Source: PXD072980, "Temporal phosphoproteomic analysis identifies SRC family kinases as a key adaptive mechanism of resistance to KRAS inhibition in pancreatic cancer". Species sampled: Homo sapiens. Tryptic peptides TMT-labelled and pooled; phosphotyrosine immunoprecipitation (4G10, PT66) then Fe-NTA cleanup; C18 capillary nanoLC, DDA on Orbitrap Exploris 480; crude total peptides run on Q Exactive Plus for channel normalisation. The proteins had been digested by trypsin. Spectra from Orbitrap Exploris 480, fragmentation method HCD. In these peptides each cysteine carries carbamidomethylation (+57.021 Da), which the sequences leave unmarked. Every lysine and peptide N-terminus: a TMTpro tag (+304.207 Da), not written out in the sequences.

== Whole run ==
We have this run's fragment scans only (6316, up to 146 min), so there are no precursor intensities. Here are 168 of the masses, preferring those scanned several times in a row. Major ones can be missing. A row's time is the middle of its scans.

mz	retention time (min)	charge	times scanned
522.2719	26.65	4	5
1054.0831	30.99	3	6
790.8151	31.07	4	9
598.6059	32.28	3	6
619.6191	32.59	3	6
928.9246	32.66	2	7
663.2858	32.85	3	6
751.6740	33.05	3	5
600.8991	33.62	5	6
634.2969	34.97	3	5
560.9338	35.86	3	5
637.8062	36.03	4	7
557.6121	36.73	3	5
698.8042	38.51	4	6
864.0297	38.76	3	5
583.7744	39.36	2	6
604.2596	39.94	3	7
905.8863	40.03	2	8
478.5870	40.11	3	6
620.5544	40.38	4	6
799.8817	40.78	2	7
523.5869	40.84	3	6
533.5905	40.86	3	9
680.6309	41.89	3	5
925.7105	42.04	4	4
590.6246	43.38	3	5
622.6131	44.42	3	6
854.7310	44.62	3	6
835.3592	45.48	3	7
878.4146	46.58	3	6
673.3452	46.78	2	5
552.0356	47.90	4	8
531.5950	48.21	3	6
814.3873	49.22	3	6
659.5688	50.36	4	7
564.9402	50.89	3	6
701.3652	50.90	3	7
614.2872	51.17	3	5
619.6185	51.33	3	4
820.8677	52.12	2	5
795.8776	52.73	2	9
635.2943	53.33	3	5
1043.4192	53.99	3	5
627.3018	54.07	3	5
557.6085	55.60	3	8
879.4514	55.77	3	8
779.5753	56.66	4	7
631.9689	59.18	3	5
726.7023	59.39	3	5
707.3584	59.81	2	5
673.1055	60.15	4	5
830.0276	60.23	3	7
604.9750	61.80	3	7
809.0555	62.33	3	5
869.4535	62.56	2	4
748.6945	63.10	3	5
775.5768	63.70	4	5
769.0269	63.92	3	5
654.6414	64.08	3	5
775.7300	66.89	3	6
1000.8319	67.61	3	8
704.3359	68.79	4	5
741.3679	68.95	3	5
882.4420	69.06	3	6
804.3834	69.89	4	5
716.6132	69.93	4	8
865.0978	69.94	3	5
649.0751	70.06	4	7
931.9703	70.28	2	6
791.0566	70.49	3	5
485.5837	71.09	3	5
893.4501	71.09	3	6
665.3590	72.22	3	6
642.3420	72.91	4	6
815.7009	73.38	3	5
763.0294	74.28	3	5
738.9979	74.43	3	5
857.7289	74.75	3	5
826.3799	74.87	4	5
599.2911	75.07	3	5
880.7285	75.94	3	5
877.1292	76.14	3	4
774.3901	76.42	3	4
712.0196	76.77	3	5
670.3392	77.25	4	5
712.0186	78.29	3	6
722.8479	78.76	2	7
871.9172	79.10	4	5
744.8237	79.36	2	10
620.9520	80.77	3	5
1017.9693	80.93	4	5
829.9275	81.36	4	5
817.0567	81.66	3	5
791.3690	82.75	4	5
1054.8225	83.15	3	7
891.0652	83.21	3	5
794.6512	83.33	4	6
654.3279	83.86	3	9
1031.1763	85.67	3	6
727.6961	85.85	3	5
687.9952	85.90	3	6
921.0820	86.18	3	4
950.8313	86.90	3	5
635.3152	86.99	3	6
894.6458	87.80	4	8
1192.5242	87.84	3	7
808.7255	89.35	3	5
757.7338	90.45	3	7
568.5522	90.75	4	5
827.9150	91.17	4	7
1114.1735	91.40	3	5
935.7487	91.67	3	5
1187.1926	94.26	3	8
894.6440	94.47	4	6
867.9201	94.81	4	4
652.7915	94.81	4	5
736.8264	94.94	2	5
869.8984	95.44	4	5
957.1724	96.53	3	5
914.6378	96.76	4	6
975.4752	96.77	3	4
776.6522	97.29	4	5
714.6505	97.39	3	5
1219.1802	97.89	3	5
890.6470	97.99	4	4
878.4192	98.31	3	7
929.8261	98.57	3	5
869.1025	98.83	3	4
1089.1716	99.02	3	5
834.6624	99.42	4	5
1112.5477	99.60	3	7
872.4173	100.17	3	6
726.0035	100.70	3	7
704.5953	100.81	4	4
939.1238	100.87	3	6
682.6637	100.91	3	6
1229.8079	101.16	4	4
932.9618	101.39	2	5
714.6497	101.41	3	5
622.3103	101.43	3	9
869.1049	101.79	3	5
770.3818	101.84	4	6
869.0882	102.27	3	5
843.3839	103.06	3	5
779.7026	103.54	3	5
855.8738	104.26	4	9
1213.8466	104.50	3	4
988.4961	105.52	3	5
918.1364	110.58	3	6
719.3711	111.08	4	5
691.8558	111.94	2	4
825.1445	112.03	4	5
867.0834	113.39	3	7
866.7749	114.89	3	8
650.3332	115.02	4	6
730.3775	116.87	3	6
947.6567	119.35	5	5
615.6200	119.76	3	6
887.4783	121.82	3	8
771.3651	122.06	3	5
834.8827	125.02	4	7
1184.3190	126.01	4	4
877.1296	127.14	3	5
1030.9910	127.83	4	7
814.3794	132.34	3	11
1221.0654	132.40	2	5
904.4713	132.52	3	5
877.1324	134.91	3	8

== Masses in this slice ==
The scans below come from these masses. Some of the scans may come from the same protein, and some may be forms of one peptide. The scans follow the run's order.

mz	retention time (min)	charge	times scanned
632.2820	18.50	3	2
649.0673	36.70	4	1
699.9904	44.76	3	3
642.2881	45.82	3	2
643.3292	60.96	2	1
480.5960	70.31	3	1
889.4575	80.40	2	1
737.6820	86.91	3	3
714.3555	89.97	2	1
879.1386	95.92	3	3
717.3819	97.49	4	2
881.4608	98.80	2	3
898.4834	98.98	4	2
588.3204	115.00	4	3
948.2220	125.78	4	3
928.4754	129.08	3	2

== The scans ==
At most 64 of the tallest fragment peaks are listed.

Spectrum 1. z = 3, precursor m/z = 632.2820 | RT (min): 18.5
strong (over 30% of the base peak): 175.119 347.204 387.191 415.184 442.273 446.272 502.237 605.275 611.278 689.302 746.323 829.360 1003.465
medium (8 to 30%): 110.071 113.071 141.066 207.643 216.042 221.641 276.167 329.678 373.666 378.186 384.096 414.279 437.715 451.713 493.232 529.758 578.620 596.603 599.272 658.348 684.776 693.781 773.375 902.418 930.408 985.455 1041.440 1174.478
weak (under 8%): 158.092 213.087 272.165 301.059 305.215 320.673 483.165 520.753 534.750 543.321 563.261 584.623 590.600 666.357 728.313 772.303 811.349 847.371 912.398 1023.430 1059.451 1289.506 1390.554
Peak labels: no assignments
First choice: no reliable match

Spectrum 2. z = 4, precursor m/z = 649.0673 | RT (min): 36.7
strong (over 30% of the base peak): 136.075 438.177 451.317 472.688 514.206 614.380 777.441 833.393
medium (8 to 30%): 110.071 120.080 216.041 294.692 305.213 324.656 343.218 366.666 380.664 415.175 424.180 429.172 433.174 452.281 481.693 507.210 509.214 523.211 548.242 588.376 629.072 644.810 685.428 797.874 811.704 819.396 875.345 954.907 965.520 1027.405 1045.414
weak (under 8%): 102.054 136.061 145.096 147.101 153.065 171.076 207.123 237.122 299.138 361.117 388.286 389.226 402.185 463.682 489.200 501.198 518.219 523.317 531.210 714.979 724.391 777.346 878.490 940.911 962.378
Peak labels:
y1 +K: 451.317
y2 +H: 588.376
y2²⁺: 294.692
y3 +P: 685.428
y3²⁺: 343.218
b1 +F: 452.281
b2 +A: 523.317
b5 +GSG: 724.391
b12²⁺: 797.874
b13²⁺ +A: 833.393
b14²⁺ +Y(ph): 954.907
b16³⁺ +PH: 714.979
prec-NH3⁴⁺: 644.810
imm(E): 102.054
imm(H): 110.071
imm(F): 120.080
imm(Y): 136.075
imm(Y(ph)): 216.041
intact tag: 305.213
First choice: FAGSGNEENRNNAY(ph)PHK
Match confidence: secure, 99%
Close rivals: none found
Protein: NHL repeat-containing protein 2 (NHLRC2, Q8NBF2)

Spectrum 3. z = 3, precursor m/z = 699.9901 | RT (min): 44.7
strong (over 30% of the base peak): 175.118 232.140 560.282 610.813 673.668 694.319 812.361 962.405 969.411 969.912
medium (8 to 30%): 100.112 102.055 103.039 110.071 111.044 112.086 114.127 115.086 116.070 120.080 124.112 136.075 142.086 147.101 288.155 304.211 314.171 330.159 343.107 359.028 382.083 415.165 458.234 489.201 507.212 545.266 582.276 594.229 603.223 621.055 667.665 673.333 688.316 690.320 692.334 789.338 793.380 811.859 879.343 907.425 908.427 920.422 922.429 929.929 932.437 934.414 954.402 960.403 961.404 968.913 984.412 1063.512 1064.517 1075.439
Peak labels:
y1 +R: 175.118
y2 +G: 232.140
y4 +PE: 458.234
y5 +S: 545.266
y6 +F: 692.334
y7 +T: 793.380
y8 +N: 907.425
y10 +GV: 1063.512
y13²⁺ +Y(ph)DR: 789.338
b4: 879.343
b6-NH3: 1075.439
b11-H2O²⁺: 811.859
prec-NH3³⁺: 694.319
imm(E): 102.055
imm(R-NH3): 112.086
imm(F): 120.080
imm(Y): 136.075
b11-H2O²⁺ M+1: 812.361
y10 M+1: 1064.517
First choice: SEY(ph)DRGVNTFSPEGR
Match confidence: secure, 99%
Close rivals: none found
Protein: Proteasome subunit alpha type-5 (PSMA5, P28066)

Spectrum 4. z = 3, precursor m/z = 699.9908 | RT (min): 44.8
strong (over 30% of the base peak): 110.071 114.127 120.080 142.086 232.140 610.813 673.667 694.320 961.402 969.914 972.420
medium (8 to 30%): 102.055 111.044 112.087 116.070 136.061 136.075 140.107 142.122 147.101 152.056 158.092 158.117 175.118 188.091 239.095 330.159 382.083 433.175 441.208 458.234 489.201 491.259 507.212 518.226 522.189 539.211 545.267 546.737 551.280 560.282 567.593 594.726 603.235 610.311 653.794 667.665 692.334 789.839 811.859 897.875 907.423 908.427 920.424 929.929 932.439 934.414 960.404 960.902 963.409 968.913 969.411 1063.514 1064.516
Same precursor as scan 3 and at about the same time. The peaks in common include scan 3's y1, y2, y4, y5, y6, y8 and y10.
Peak labels:
y1 +R: 175.118
y2 +G: 232.140
y4 +PE: 458.234
y5 +S: 545.267
y6 +F: 692.334
y8 +NT: 907.423
y10 +GV: 1063.514
y11²⁺ +R: 610.311
b5²⁺: 518.226
b6²⁺ +G: 546.737
y1-NH3: 158.092
y4-NH3: 441.208
b11-H2O²⁺: 811.859
imm(E): 102.055
imm(R-NH3): 112.087
imm(F): 120.080
imm(Y): 136.075
y8 M+1: 908.427
y10 M+1: 1064.516
First choice: SEY(ph)DRGVNTFSPEGR
Match confidence: secure, 98%
Close rivals: none found
Protein: Proteasome subunit alpha type-5 (PSMA5, P28066)

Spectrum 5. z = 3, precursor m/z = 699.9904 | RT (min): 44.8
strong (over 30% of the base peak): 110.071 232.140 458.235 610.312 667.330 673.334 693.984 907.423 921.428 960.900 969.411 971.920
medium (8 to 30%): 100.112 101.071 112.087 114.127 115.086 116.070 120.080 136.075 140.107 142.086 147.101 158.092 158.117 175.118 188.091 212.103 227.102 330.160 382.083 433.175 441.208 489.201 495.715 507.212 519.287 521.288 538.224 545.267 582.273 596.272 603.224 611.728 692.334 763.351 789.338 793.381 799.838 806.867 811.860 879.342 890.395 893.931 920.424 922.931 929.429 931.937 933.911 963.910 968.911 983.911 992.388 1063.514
Same precursor as scan 3 and at about the same time. The peaks in common include that scan's y2, y4, y5, y6, y7, y8, y10 and y13²⁺.
Peak labels:
y1 +R: 175.118
y2 +G: 232.140
y4 +PE: 458.235
y5 +S: 545.267
y6 +F: 692.334
y7 +T: 793.381
y8 +N: 907.423
y10 +GV: 1063.514
y11²⁺ +R: 610.312
y13²⁺ +Y(ph)D: 789.338
b2 +SE: 521.288
b4 +Y(ph)D: 879.342
b7²⁺ +RGV: 596.272
b13²⁺: 933.911
y1-NH3: 158.092
y4-NH3: 441.208
y8-NH3: 890.395
b6-NH3²⁺: 538.224
b11-H2O²⁺: 811.860
prec-H3PO4³⁺: 667.330
prec-H2O³⁺: 693.984
imm(R-NH3): 112.087
imm(F): 120.080
imm(Y): 136.075
First choice: SEY(ph)DRGVNTFSPEGR
Match confidence: secure, 99%
Close rivals: none found
Protein: Proteasome subunit alpha type-5 (PSMA5, P28066)

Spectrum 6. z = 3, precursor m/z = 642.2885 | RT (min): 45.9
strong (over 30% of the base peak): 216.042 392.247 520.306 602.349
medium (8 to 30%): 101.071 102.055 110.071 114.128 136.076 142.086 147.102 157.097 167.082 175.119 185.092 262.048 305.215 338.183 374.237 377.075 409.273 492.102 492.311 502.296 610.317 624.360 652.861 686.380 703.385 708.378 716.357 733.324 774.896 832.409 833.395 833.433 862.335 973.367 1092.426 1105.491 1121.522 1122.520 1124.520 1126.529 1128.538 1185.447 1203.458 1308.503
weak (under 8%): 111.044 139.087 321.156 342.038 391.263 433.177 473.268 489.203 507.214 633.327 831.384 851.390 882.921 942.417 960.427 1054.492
Peak labels:
y1 +Y(ph): 262.048
y2 +D: 377.075
y3 +D: 492.102
y6 +RLT: 862.335
y8 +TE: 1092.426
y10 +SE: 1308.503
b1 +S: 392.247
b2 +Q: 520.306
b5 +PSE: 833.433
b8²⁺ +TER: 610.317
b11²⁺ +LTD: 774.896
b12²⁺ +D: 832.409
y7-H2O: 973.367
y9-H2O: 1203.458
b2-H2O: 502.296
b4-H2O: 686.380
b10-H2O²⁺: 708.378
a2: 492.311
int(PS-CO): 157.097
int(PS-H2O): 167.082
int(PS): 185.092
imm(Q): 101.071
imm(E): 102.055
imm(Y): 136.076
imm(Y(ph)): 216.042
intact tag: 305.215
First choice: SQPSETERLTDDY(ph)
Match confidence: secure, 99%
Close rivals: none found
Protein: Integrin alpha-3 (ITGA3, P26006)

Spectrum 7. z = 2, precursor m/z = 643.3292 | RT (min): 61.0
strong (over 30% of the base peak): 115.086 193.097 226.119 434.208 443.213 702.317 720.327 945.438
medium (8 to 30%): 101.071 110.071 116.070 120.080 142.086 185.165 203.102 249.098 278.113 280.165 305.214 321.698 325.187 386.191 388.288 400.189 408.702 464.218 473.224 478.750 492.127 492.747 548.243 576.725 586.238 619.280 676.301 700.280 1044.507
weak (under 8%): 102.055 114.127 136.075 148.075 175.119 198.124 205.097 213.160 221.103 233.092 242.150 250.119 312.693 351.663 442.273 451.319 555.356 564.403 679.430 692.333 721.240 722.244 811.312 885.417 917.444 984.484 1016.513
Peak labels:
y1 +P: 116.070
y2 +S: 203.102
b1 +H: 442.273
b2 +L: 555.356
b4 +SY(ph): 885.417
b4²⁺: 443.213
b5 +V: 984.484
b5²⁺: 492.747
b4-H2O²⁺: 434.208
imm(H): 110.071
imm(Y): 136.075
intact tag: 305.214
First choice: HLSY(ph)VVSP
Match confidence: secure, 99%
Close rivals: none found
Protein: ERBB receptor feedback inhibitor 1 (ERRFI1, Q9UJM3)

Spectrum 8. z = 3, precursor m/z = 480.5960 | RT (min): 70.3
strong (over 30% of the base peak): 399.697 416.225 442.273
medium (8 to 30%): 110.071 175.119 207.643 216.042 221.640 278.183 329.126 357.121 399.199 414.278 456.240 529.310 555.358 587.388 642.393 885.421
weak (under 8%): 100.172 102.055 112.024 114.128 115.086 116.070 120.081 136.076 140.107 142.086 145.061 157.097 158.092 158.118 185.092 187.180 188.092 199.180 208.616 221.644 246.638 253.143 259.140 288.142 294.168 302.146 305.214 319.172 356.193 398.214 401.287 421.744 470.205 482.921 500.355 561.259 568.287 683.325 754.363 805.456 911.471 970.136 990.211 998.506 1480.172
Peak labels:
y1 +R: 175.119
y3 +SG: 319.172
y4 +P: 416.225
y4²⁺: 208.616
y5 +L: 529.310
y6 +L: 642.393
y7 +Y(ph): 885.421
y8 +I: 998.506
b1 +H: 442.273
b1²⁺: 221.640
b2 +I: 555.358
b2²⁺: 278.183
b3²⁺ +Y(ph): 399.697
b4 +L: 911.471
b4²⁺: 456.240
y1-NH3: 158.092
y3-NH3: 302.146
y4-H2O: 398.214
y4-NH3: 399.199
a1: 414.278
int(SG): 145.061
int(PS-CO): 157.097
int(PS): 185.092
int(IY(ph)-CO): 329.126
int(IY(ph)): 357.121
int(IY(ph)L): 470.205
imm(H): 110.071
imm(Y): 136.076
imm(Y(ph)): 216.042
intact tag: 305.214
First choice: HIY(ph)LLPSGR
Match confidence: secure, 99%
Close rivals: none found
Protein: Aspartate aminotransferase, cytoplasmic (GOT1, P17174)

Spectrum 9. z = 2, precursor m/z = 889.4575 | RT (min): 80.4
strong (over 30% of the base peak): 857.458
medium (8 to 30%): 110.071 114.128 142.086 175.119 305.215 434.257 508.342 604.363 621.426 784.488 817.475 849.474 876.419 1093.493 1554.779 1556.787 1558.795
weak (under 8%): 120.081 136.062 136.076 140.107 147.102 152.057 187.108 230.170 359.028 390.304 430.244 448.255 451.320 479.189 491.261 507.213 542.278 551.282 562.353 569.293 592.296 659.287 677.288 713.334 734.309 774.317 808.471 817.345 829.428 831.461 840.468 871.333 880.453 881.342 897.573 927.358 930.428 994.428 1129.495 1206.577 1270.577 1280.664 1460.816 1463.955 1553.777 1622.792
Peak labels:
y1 +K: 451.320
y2 +G: 508.342
y3 +L: 621.426
y4 +Y: 784.488
y5 +I: 897.573
b1 +E: 434.257
b2 +Y(ph): 677.288
b3 +G: 734.309
b4 +M(ox): 881.342
b5 +I: 994.428
b7 +YL: 1270.577
y8-CH4SO: 1280.664
b4-CH4SO: 817.345
b5-CH4SO: 930.428
b6-CH4SO: 1093.493
b7-CH4SO: 1206.577
prec-H3PO4²⁺: 840.468
prec-CH4SO²⁺: 857.458
prec-H2O²⁺: 880.453
imm(Y): 136.076
intact tag: 305.215
First choice: EY(ph)GM(ox)IYLGK
Match confidence: secure, 99%
Close rivals: none found
Protein: Staphylococcal nuclease domain-containing protein 1 (SND1, Q7KZF4)

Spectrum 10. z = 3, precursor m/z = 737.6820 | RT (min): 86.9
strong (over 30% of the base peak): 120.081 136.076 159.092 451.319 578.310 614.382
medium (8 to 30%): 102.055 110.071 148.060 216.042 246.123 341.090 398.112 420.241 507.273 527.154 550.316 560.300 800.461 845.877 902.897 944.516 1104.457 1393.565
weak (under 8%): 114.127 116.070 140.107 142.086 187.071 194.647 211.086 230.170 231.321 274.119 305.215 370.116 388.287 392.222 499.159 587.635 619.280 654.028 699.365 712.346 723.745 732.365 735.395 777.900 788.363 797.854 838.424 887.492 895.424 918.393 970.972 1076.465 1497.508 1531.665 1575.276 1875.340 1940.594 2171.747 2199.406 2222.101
Peak labels:
y1 +K: 451.319
y2 +Y: 614.382
y3 +W: 800.461
y4 +S: 887.492
y5 +G: 944.516
b1 +D: 420.241
b2 +S: 507.273
b3 +A: 578.310
b5 +PY(ph): 918.393
b7 +GE: 1104.457
y3-NH3²⁺: 392.222
b3-H2O: 560.300
b10-H2O: 1393.565
a3: 550.316
a7: 1076.465
int(GE): 187.071
int(SW-CO): 246.123
int(SW): 274.119
int(PY(ph)): 341.090
int(PY(ph)G): 398.112
int(SAPY(ph)): 499.159
int(PY(ph)GE): 527.154
imm(E): 102.055
imm(Y): 136.076
imm(W): 159.092
imm(Y(ph)): 216.042
intact tag: 305.215
First choice: DSAPY(ph)GEYGSWYK
Match confidence: secure, 99%
Close rivals: none found
Protein: Kinesin light chain 2 (KLC2, Q9H0B6)

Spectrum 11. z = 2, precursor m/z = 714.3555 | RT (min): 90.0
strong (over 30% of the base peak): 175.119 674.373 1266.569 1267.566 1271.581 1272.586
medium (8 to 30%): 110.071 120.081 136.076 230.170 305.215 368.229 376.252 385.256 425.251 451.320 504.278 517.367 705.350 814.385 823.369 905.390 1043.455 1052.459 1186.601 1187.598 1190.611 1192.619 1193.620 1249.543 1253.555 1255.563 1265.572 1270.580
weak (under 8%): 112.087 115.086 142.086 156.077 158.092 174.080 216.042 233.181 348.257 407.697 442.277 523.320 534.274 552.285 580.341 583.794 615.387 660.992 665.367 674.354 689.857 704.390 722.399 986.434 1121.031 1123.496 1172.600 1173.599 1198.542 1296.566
Peak labels:
y1 +R: 175.119
y3 +PL: 385.256
y4 +G: 442.277
y7 +GY(ph)Y: 905.390
y8 +F: 1052.459
b1 +A: 376.252
b2 +F: 523.320
b3 +G: 580.341
b4 +Y(ph): 823.369
b5 +Y: 986.434
b6 +G: 1043.455
y1-NH3: 158.092
y3-NH3: 368.229
y4-NH3: 425.251
a1: 348.257
prec-H3PO4²⁺: 665.367
prec-H2O²⁺: 705.350
imm(R-NH3): 112.087
imm(F): 120.081
imm(Y): 136.076
imm(Y(ph)): 216.042
intact tag: 305.215
First choice: AFGY(ph)YGPLR
Match confidence: secure, 98%
Close rivals: none found
Protein: Serine/arginine-rich splicing factor 3 (SRSF3, P84103)

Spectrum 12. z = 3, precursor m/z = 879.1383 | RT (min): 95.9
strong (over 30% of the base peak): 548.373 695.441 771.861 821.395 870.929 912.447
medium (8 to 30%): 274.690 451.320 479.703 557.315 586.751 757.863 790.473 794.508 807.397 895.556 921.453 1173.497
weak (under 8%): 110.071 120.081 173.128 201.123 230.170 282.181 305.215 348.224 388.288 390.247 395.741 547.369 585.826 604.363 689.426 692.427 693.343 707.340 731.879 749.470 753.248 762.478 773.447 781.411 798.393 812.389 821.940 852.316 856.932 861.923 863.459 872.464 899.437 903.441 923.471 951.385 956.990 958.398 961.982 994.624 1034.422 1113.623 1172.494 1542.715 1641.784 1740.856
Peak labels:
y1 +K: 451.320
y2 +P: 548.373
y2²⁺: 274.690
y3 +F: 695.441
y3²⁺: 348.224
y4 +V: 794.508
y5 +T: 895.556
y6 +V: 994.624
y13²⁺: 923.471
b3 +ERV: 689.426
b4 +T: 790.473
b4²⁺: 395.741
b7 +PPE: 1113.623
b7²⁺: 557.315
b8²⁺ +G: 585.826
b9²⁺ +Y(ph): 707.340
b10 +E: 1542.715
b10²⁺: 771.861
b11 +V: 1641.784
b11²⁺: 821.395
b12 +V: 1740.856
b12²⁺: 870.929
b13²⁺ +T: 921.453
b4-NH3: 773.447
b11-H2O²⁺: 812.389
b12-H2O²⁺: 861.923
b13-H2O²⁺: 912.447
b14-H2O²⁺: 961.982
a4: 762.478
int(VT-CO): 173.128
int(VT): 201.123
int(PPEGY(ph)E): 753.248
imm(F): 120.081
intact tag: 305.215
First choice: ERVTPPEGY(ph)EVVTVFPK
Match confidence: secure, 99%
Close rivals: none found
Protein: PDZ and LIM domain protein 1 (PDLIM1, O00151)

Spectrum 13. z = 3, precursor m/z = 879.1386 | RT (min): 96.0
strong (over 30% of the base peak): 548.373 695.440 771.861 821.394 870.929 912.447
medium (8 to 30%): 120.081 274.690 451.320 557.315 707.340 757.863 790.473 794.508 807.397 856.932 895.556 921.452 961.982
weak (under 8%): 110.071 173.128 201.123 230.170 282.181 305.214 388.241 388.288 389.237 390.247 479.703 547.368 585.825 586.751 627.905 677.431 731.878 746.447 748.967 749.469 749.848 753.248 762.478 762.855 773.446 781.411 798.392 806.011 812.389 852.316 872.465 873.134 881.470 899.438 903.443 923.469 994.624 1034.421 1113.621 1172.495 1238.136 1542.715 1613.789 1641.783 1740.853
Same precursor as scan 12 and at about the same time. Recurring here: scan 12's y1, y2, y2²⁺, y3, y4, y5, y6 and y13²⁺.
Peak labels:
y1 +K: 451.320
y2 +P: 548.373
y2²⁺: 274.690
y3 +F: 695.440
y4 +V: 794.508
y5 +T: 895.556
y6 +V: 994.624
y13²⁺: 923.469
b4: 790.473
b7 +PPE: 1113.621
b7²⁺: 557.315
b8²⁺ +G: 585.825
b9²⁺ +Y(ph): 707.340
b10 +E: 1542.715
b10²⁺: 771.861
b11 +V: 1641.783
b11²⁺: 821.394
b12 +V: 1740.853
b12²⁺: 870.929
b13²⁺ +T: 921.452
y3-H2O: 677.431
b4-NH3: 773.446
b10-H2O²⁺: 762.855
b11-H2O²⁺: 812.389
b13-H2O²⁺: 912.447
b14-H2O²⁺: 961.982
a4: 762.478
a11: 1613.789
prec-H2O³⁺: 873.134
int(VT-CO): 173.128
int(VT): 201.123
int(PPEGY(ph)E): 753.248
imm(F): 120.081
intact tag: 305.214
First choice: ERVTPPEGY(ph)EVVTVFPK
Match confidence: secure, 99%
Close rivals: none found
Protein: PDZ and LIM domain protein 1 (PDLIM1, O00151)

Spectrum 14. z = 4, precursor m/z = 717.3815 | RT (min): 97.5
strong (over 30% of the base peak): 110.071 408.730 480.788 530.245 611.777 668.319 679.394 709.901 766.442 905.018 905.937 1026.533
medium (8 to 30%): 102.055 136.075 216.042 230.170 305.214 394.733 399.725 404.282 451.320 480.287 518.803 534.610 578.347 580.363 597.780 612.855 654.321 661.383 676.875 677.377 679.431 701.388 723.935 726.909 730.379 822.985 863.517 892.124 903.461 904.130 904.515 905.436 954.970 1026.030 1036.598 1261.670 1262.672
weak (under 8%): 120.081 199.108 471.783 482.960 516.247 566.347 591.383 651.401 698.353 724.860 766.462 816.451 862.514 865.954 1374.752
Peak labels:
y1 +K: 451.320
y2 +D: 566.347
y3 +L: 679.431
y6 +PPY: 1036.598
y6²⁺: 518.803
y9²⁺ +PER: 709.901
y10²⁺ +L: 766.442
y11²⁺ +L: 822.985
y12²⁺ +Y: 904.515
y13²⁺ +Y(ph): 1026.030
b1 +V: 404.282
b3 +SS: 578.347
b4 +T: 679.394
b5 +H: 816.451
b5²⁺: 408.730
b6²⁺ +Y(ph): 530.245
b7²⁺ +Y: 611.777
b8²⁺ +L: 668.319
b9²⁺ +L: 724.860
y9-NH3²⁺: 701.388
b5-H2O²⁺: 399.725
a4: 651.401
imm(E): 102.055
imm(H): 110.071
imm(Y): 136.075
imm(Y(ph)): 216.042
intact tag: 305.214
y12²⁺ M+1: 905.018
First choice: VSSTHY(ph)YLLPERPPYLDK
Match confidence: secure, 99%
Close rivals: none found
Protein: ERBB receptor feedback inhibitor 1 (ERRFI1, Q9UJM3)

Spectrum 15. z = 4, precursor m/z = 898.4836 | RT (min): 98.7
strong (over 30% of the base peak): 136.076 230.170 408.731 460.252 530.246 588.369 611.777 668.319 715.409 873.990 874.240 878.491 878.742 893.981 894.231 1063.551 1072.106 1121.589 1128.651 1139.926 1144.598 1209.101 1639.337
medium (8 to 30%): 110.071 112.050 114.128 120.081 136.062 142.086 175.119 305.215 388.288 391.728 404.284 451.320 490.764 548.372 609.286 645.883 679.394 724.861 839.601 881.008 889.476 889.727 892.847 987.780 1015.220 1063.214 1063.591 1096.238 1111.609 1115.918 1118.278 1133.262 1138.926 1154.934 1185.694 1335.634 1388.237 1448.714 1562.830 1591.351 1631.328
Against scan 14, the neutral mass is about 724.41 Da heavier. The peaks in common include that scan's b1, b4, b5²⁺, b6²⁺, b7²⁺, b8²⁺, b9²⁺ and y1. Moved by the same mass, divided by the ion's charge: scan 14's y6²⁺ to 881.008 (y9²⁺ here), y9²⁺ to 1072.106 (y12²⁺ here), y10²⁺ to 1128.651 (y13²⁺ here), y13²⁺ to 1388.237 (y16²⁺ here).
Peak labels:
y1 +K: 451.320
y4²⁺ +KYE: 588.369
y5²⁺ +D: 645.883
y9²⁺: 881.008
y12²⁺ +PER: 1072.106
y13²⁺ +L: 1128.651
y16²⁺ +Y(ph)YL: 1388.237
y20³⁺: 1063.214
b1 +V: 404.284
b4 +SST: 679.394
b5²⁺ +H: 408.731
b6²⁺ +Y(ph): 530.246
b7²⁺ +Y: 611.777
b8 +L: 1335.634
b8²⁺: 668.319
b9 +L: 1448.714
b9²⁺: 724.861
y12-NH3²⁺: 1063.591
prec-H3PO4⁴⁺: 873.990
prec-H2O⁴⁺: 893.981
prec-NH3⁴⁺: 894.231
imm(H): 110.071
imm(Y): 136.076
intact tag: 305.215
prec-H3PO4⁴⁺ M+1: 874.240
First choice: VSSTHY(ph)YLLPERPPYLDKYEK
Match confidence: secure, 98%
Close rivals: none found
Protein: ERBB receptor feedback inhibitor 1 (ERRFI1, Q9UJM3)

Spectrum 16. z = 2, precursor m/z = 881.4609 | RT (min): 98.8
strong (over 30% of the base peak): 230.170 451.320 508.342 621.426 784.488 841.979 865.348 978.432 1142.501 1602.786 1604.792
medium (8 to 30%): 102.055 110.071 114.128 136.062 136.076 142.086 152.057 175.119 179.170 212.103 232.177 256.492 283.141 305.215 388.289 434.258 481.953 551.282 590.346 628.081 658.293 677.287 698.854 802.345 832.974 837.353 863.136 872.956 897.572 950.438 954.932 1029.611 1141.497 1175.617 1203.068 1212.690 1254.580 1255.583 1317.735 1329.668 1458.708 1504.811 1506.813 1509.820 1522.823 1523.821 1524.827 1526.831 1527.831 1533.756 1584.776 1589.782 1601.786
Compared with scan 9, this peptide measures about 15.99 Da lighter. Recurring here: that scan's b1, b2, y1, y2, y3, y4 and y5. Moved by the same mass: scan 9's b4 to 865.348, b5 to 978.432, b7 to 1254.580.
Peak labels:
y1 +K: 451.320
y2 +G: 508.342
y3 +L: 621.426
y4 +Y: 784.488
y5 +I: 897.572
b1 +E: 434.258
b2 +Y(ph): 677.287
b4 +GM: 865.348
b5 +I: 978.432
b6 +Y: 1141.497
b7 +L: 1254.580
a4: 837.353
a5: 950.438
prec-NH3²⁺: 872.956
imm(E): 102.055
imm(Y): 136.076
intact tag: 305.215
First choice: EY(ph)GMIYLGK
Match confidence: secure, 99%
Close rivals: none found
Protein: Staphylococcal nuclease domain-containing protein 1 (SND1, Q7KZF4)

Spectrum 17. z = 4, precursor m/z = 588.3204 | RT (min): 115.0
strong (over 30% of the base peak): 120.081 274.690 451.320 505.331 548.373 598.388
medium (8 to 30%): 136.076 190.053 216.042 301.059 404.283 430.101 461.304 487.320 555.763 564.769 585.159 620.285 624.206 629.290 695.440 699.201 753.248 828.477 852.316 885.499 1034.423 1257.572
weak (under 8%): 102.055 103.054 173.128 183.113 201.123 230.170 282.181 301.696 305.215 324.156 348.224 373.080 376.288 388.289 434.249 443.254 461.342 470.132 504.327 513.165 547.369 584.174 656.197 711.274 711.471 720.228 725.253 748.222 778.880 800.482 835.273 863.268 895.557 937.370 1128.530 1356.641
Relative to scan 12, the neutral mass is about 285.14 Da lighter. Recurring here: that scan's y1, y2, y2²⁺, y3, y3²⁺ and y5. Moved by the same mass: that scan's b3 to 404.283 (b1 here), b4 to 505.331 (b2 here), b7 to 828.477 (b5 here), b10 to 1257.572 (b8 here), b11 to 1356.641 (b9 here).
Peak labels:
y1 +K: 451.320
y2 +P: 548.373
y2²⁺: 274.690
y3 +F: 695.440
y3²⁺: 348.224
y5 +TV: 895.557
b1 +V: 404.283
b2 +T: 505.331
b5 +PPE: 828.477
b6 +G: 885.499
b7 +Y(ph): 1128.530
b8 +E: 1257.572
b9 +V: 1356.641
b2-H2O: 487.320
a1: 376.288
a5: 800.482
int(VT-CO): 173.128
int(VT-H2O): 183.113
int(VT): 201.123
int(GY(ph)): 301.059
int(PPE): 324.156
int(Y(ph)E): 373.080
int(EGY(ph)): 430.101
int(PPEGY(ph)): 624.206
int(PEGY(ph)E): 656.197
int(PPEGY(ph)E): 753.248
imm(E): 102.055
imm(F): 120.081
imm(Y): 136.076
imm(Y(ph)): 216.042
intact tag: 305.215
First choice: VTPPEGY(ph)EVVTVFPK
Match confidence: secure, 99%
Close rivals: none found
Protein: PDZ and LIM domain protein 1 (PDLIM1, O00151)

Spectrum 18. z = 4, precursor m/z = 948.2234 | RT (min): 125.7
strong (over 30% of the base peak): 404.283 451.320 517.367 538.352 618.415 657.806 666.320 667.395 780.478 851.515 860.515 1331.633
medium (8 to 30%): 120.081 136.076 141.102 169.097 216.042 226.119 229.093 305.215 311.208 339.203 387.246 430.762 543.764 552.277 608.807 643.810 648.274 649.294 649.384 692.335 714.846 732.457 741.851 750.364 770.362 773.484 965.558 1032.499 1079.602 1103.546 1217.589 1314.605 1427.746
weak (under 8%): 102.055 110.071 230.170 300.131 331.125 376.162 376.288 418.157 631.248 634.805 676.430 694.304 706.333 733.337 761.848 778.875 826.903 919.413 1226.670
Peak labels:
y1 +K: 451.320
y2 +S: 538.352
y3 +E: 667.395
y4 +L: 780.478
y5 +A: 851.515
y6 +N: 965.558
y7 +N: 1079.602
y8 +F: 1226.670
y10 +SN: 1427.746
b1 +V: 404.283
b2 +I: 517.367
b3 +T: 618.415
b4 +N: 732.457
b5 +Q: 860.515
b6 +Y(ph): 1103.546
b7 +N: 1217.589
b8 +N: 1331.633
y3-H2O: 649.384
b8-NH3: 1314.605
a1: 376.288
int(PA-CO): 141.102
int(PA): 169.097
int(PAG): 226.119
int(NN): 229.093
int(NNA): 300.131
int(SEN): 331.125
int(PAGL): 339.203
int(NFN): 376.162
int(SSEN): 418.157
imm(E): 102.055
imm(F): 120.081
imm(Y): 136.076
imm(Y(ph)): 216.042
intact tag: 305.215
First choice: VITNQY(ph)NNPAGLYSSENISNFNNALESK
Match confidence: secure, 99%
Close rivals: none found
Protein: PDZ and LIM domain protein 1 (PDLIM1, O00151)

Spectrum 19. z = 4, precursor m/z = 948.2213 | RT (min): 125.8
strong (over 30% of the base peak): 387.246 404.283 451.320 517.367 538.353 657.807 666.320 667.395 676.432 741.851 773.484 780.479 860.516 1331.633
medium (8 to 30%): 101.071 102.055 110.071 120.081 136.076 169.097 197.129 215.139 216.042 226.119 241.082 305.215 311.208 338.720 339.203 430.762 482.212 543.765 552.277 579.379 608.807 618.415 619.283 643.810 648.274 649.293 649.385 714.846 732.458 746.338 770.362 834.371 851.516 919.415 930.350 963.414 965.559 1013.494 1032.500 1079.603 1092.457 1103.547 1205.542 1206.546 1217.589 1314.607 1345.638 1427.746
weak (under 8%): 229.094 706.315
Same precursor as scan 18 and at about the same time. Recurring here: scan 18's y1, y2, y3, y4, y5, y6, y7 and y10.
Peak labels:
y1 +K: 451.320
y2 +S: 538.353
y3 +E: 667.395
y4 +L: 780.479
y5 +A: 851.516
y6 +N: 965.559
y7 +N: 1079.603
y10 +SNF: 1427.746
b1 +V: 404.283
b2 +I: 517.367
b3 +T: 618.415
b4 +N: 732.458
b5 +Q: 860.516
b6 +Y(ph): 1103.547
b7 +N: 1217.589
b8 +N: 1331.633
y3-H2O: 649.385
b8-NH3: 1314.607
int(PA): 169.097
int(IT-H2O): 197.129
int(IT): 215.139
int(PAG): 226.119
int(NN): 229.094
int(PAGL): 339.203
imm(Q): 101.071
imm(E): 102.055
imm(F): 120.081
imm(Y): 136.076
imm(Y(ph)): 216.042
intact tag: 305.215
First choice: VITNQY(ph)NNPAGLYSSENISNFNNALESK
Match confidence: secure, 99%
Close rivals: none found
Protein: PDZ and LIM domain protein 1 (PDLIM1, O00151)

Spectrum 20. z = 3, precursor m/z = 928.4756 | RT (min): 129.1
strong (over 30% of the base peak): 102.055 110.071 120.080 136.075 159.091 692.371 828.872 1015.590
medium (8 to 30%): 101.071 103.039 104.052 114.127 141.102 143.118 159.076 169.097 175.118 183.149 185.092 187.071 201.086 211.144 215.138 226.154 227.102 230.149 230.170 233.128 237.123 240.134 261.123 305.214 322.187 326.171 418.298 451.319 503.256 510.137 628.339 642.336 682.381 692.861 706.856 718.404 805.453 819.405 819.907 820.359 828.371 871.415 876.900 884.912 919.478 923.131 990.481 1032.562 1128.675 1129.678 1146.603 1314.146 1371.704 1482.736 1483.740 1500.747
Peak labels:
y1 +R: 175.118
y2 +F: 322.187
y6: 692.371
y7 +L: 805.453
y9 +PI: 1015.590
y10 +L: 1128.675
y11 +Y(ph): 1371.704
y12 +E: 1500.747
y13²⁺ +H: 819.405
b1 +I: 418.298
b4 +AND: 718.404
b6 +NS: 919.478
b7 +L: 1032.562
b8 +N: 1146.603
b9²⁺ +H: 642.336
b10²⁺ +E: 706.856
b11²⁺ +Y(ph): 828.371
b12²⁺ +L: 884.912
y12-H2O: 1482.736
int(LP-CO): 183.149
int(AE): 201.086
int(LP): 211.144
int(HEY(ph)): 510.137
imm(E): 102.055
imm(H): 110.071
imm(F): 120.080
imm(Y): 136.075
intact tag: 305.214
y13²⁺ M+1: 819.907
y10 M+1: 1129.678
y12-H2O M+1: 1483.740
First choice: IANDNSLNHEY(ph)LPILGLAEFR
Match confidence: secure, 99%
Close rivals: none found
Protein: Aspartate aminotransferase, cytoplasmic (GOT1, P17174)

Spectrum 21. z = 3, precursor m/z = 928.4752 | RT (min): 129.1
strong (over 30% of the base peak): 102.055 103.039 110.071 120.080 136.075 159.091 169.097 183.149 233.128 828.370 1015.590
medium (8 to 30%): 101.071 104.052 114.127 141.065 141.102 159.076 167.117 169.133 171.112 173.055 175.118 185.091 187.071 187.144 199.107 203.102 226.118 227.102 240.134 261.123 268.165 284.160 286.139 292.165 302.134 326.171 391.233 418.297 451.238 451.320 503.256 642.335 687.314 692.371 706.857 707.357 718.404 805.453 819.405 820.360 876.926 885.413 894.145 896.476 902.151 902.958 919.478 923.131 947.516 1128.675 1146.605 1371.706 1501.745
Same precursor as scan 20 and at about the same time. Shared peaks include scan 20's b11²⁺, y1, y6, y7, y9, y10, y11 and y13²⁺.
Peak labels:
y1 +R: 175.118
y3²⁺ +EF: 226.118
y6 +GLA: 692.371
y7 +L: 805.453
y9 +PI: 1015.590
y10 +L: 1128.675
y11 +Y(ph): 1371.706
y13²⁺ +HE: 819.405
b1 +I: 418.297
b4 +AND: 718.404
b6 +NS: 919.478
b8 +LN: 1146.605
b9²⁺ +H: 642.335
b10²⁺ +E: 706.857
b11²⁺ +Y(ph): 828.370
imm(E): 102.055
imm(H): 110.071
imm(F): 120.080
imm(Y): 136.075
b10²⁺ M+1: 707.357
First choice: IANDNSLNHEY(ph)LPILGLAEFR
Match confidence: secure, 99%
Close rivals: none found
Protein: Aspartate aminotransferase, cytoplasmic (GOT1, P17174)

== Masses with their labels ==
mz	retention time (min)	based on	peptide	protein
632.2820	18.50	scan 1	unassigned	-
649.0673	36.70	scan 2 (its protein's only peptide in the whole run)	FAGSGNEENRNNAY(ph)PHK	NHLRC2 (rests on one peptide)
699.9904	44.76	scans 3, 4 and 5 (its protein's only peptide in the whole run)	SEY(ph)DRGVNTFSPEGR	PSMA5 (rests on one peptide)
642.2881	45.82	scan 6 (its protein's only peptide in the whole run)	SQPSETERLTDDY(ph)	ITGA3 (rests on one peptide)
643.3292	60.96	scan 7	HLSY(ph)VVSP	ERRFI1
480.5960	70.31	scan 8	HIY(ph)LLPSGR	GOT1
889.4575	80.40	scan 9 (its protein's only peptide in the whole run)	EY(ph)GM(ox)IYLGK	SND1 (rests on one peptide)
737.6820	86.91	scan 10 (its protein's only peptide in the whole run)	DSAPY(ph)GEYGSWYK	KLC2 (rests on one peptide)
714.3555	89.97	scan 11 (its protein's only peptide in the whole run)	AFGY(ph)YGPLR	SRSF3 (rests on one peptide)
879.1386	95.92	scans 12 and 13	ERVTPPEGY(ph)EVVTVFPK	PDLIM1
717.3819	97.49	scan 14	VSSTHY(ph)YLLPERPPYLDK	ERRFI1
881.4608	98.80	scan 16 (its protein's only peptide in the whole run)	EY(ph)GMIYLGK	SND1 (rests on one peptide)
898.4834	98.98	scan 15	VSSTHY(ph)YLLPERPPYLDKYEK	ERRFI1
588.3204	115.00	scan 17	VTPPEGY(ph)EVVTVFPK	PDLIM1
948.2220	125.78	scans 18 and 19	VITNQY(ph)NNPAGLYSSENISNFNNALESK	PDLIM1
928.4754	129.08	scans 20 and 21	IANDNSLNHEY(ph)LPILGLAEFR	GOT1

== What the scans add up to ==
- Scans 7, 14 and 15: 3 peptides of ERBB receptor feedback inhibitor 1 (ERRFI1, Q9UJM3). These scans cover residues 389-409 and 455-462 of its 462 residues.
- Scans 8, 20 and 21: 2 peptides of Aspartate aminotransferase, cytoplasmic (GOT1, P17174). These scans cover residues 61-81 and 379-387 of its 413 residues.
- Scans 12, 13, 17, 18 and 19: 3 peptides of PDZ and LIM domain protein 1 (PDLIM1, O00151). These scans cover residues 139-166 and 313-329 of its 329 residues.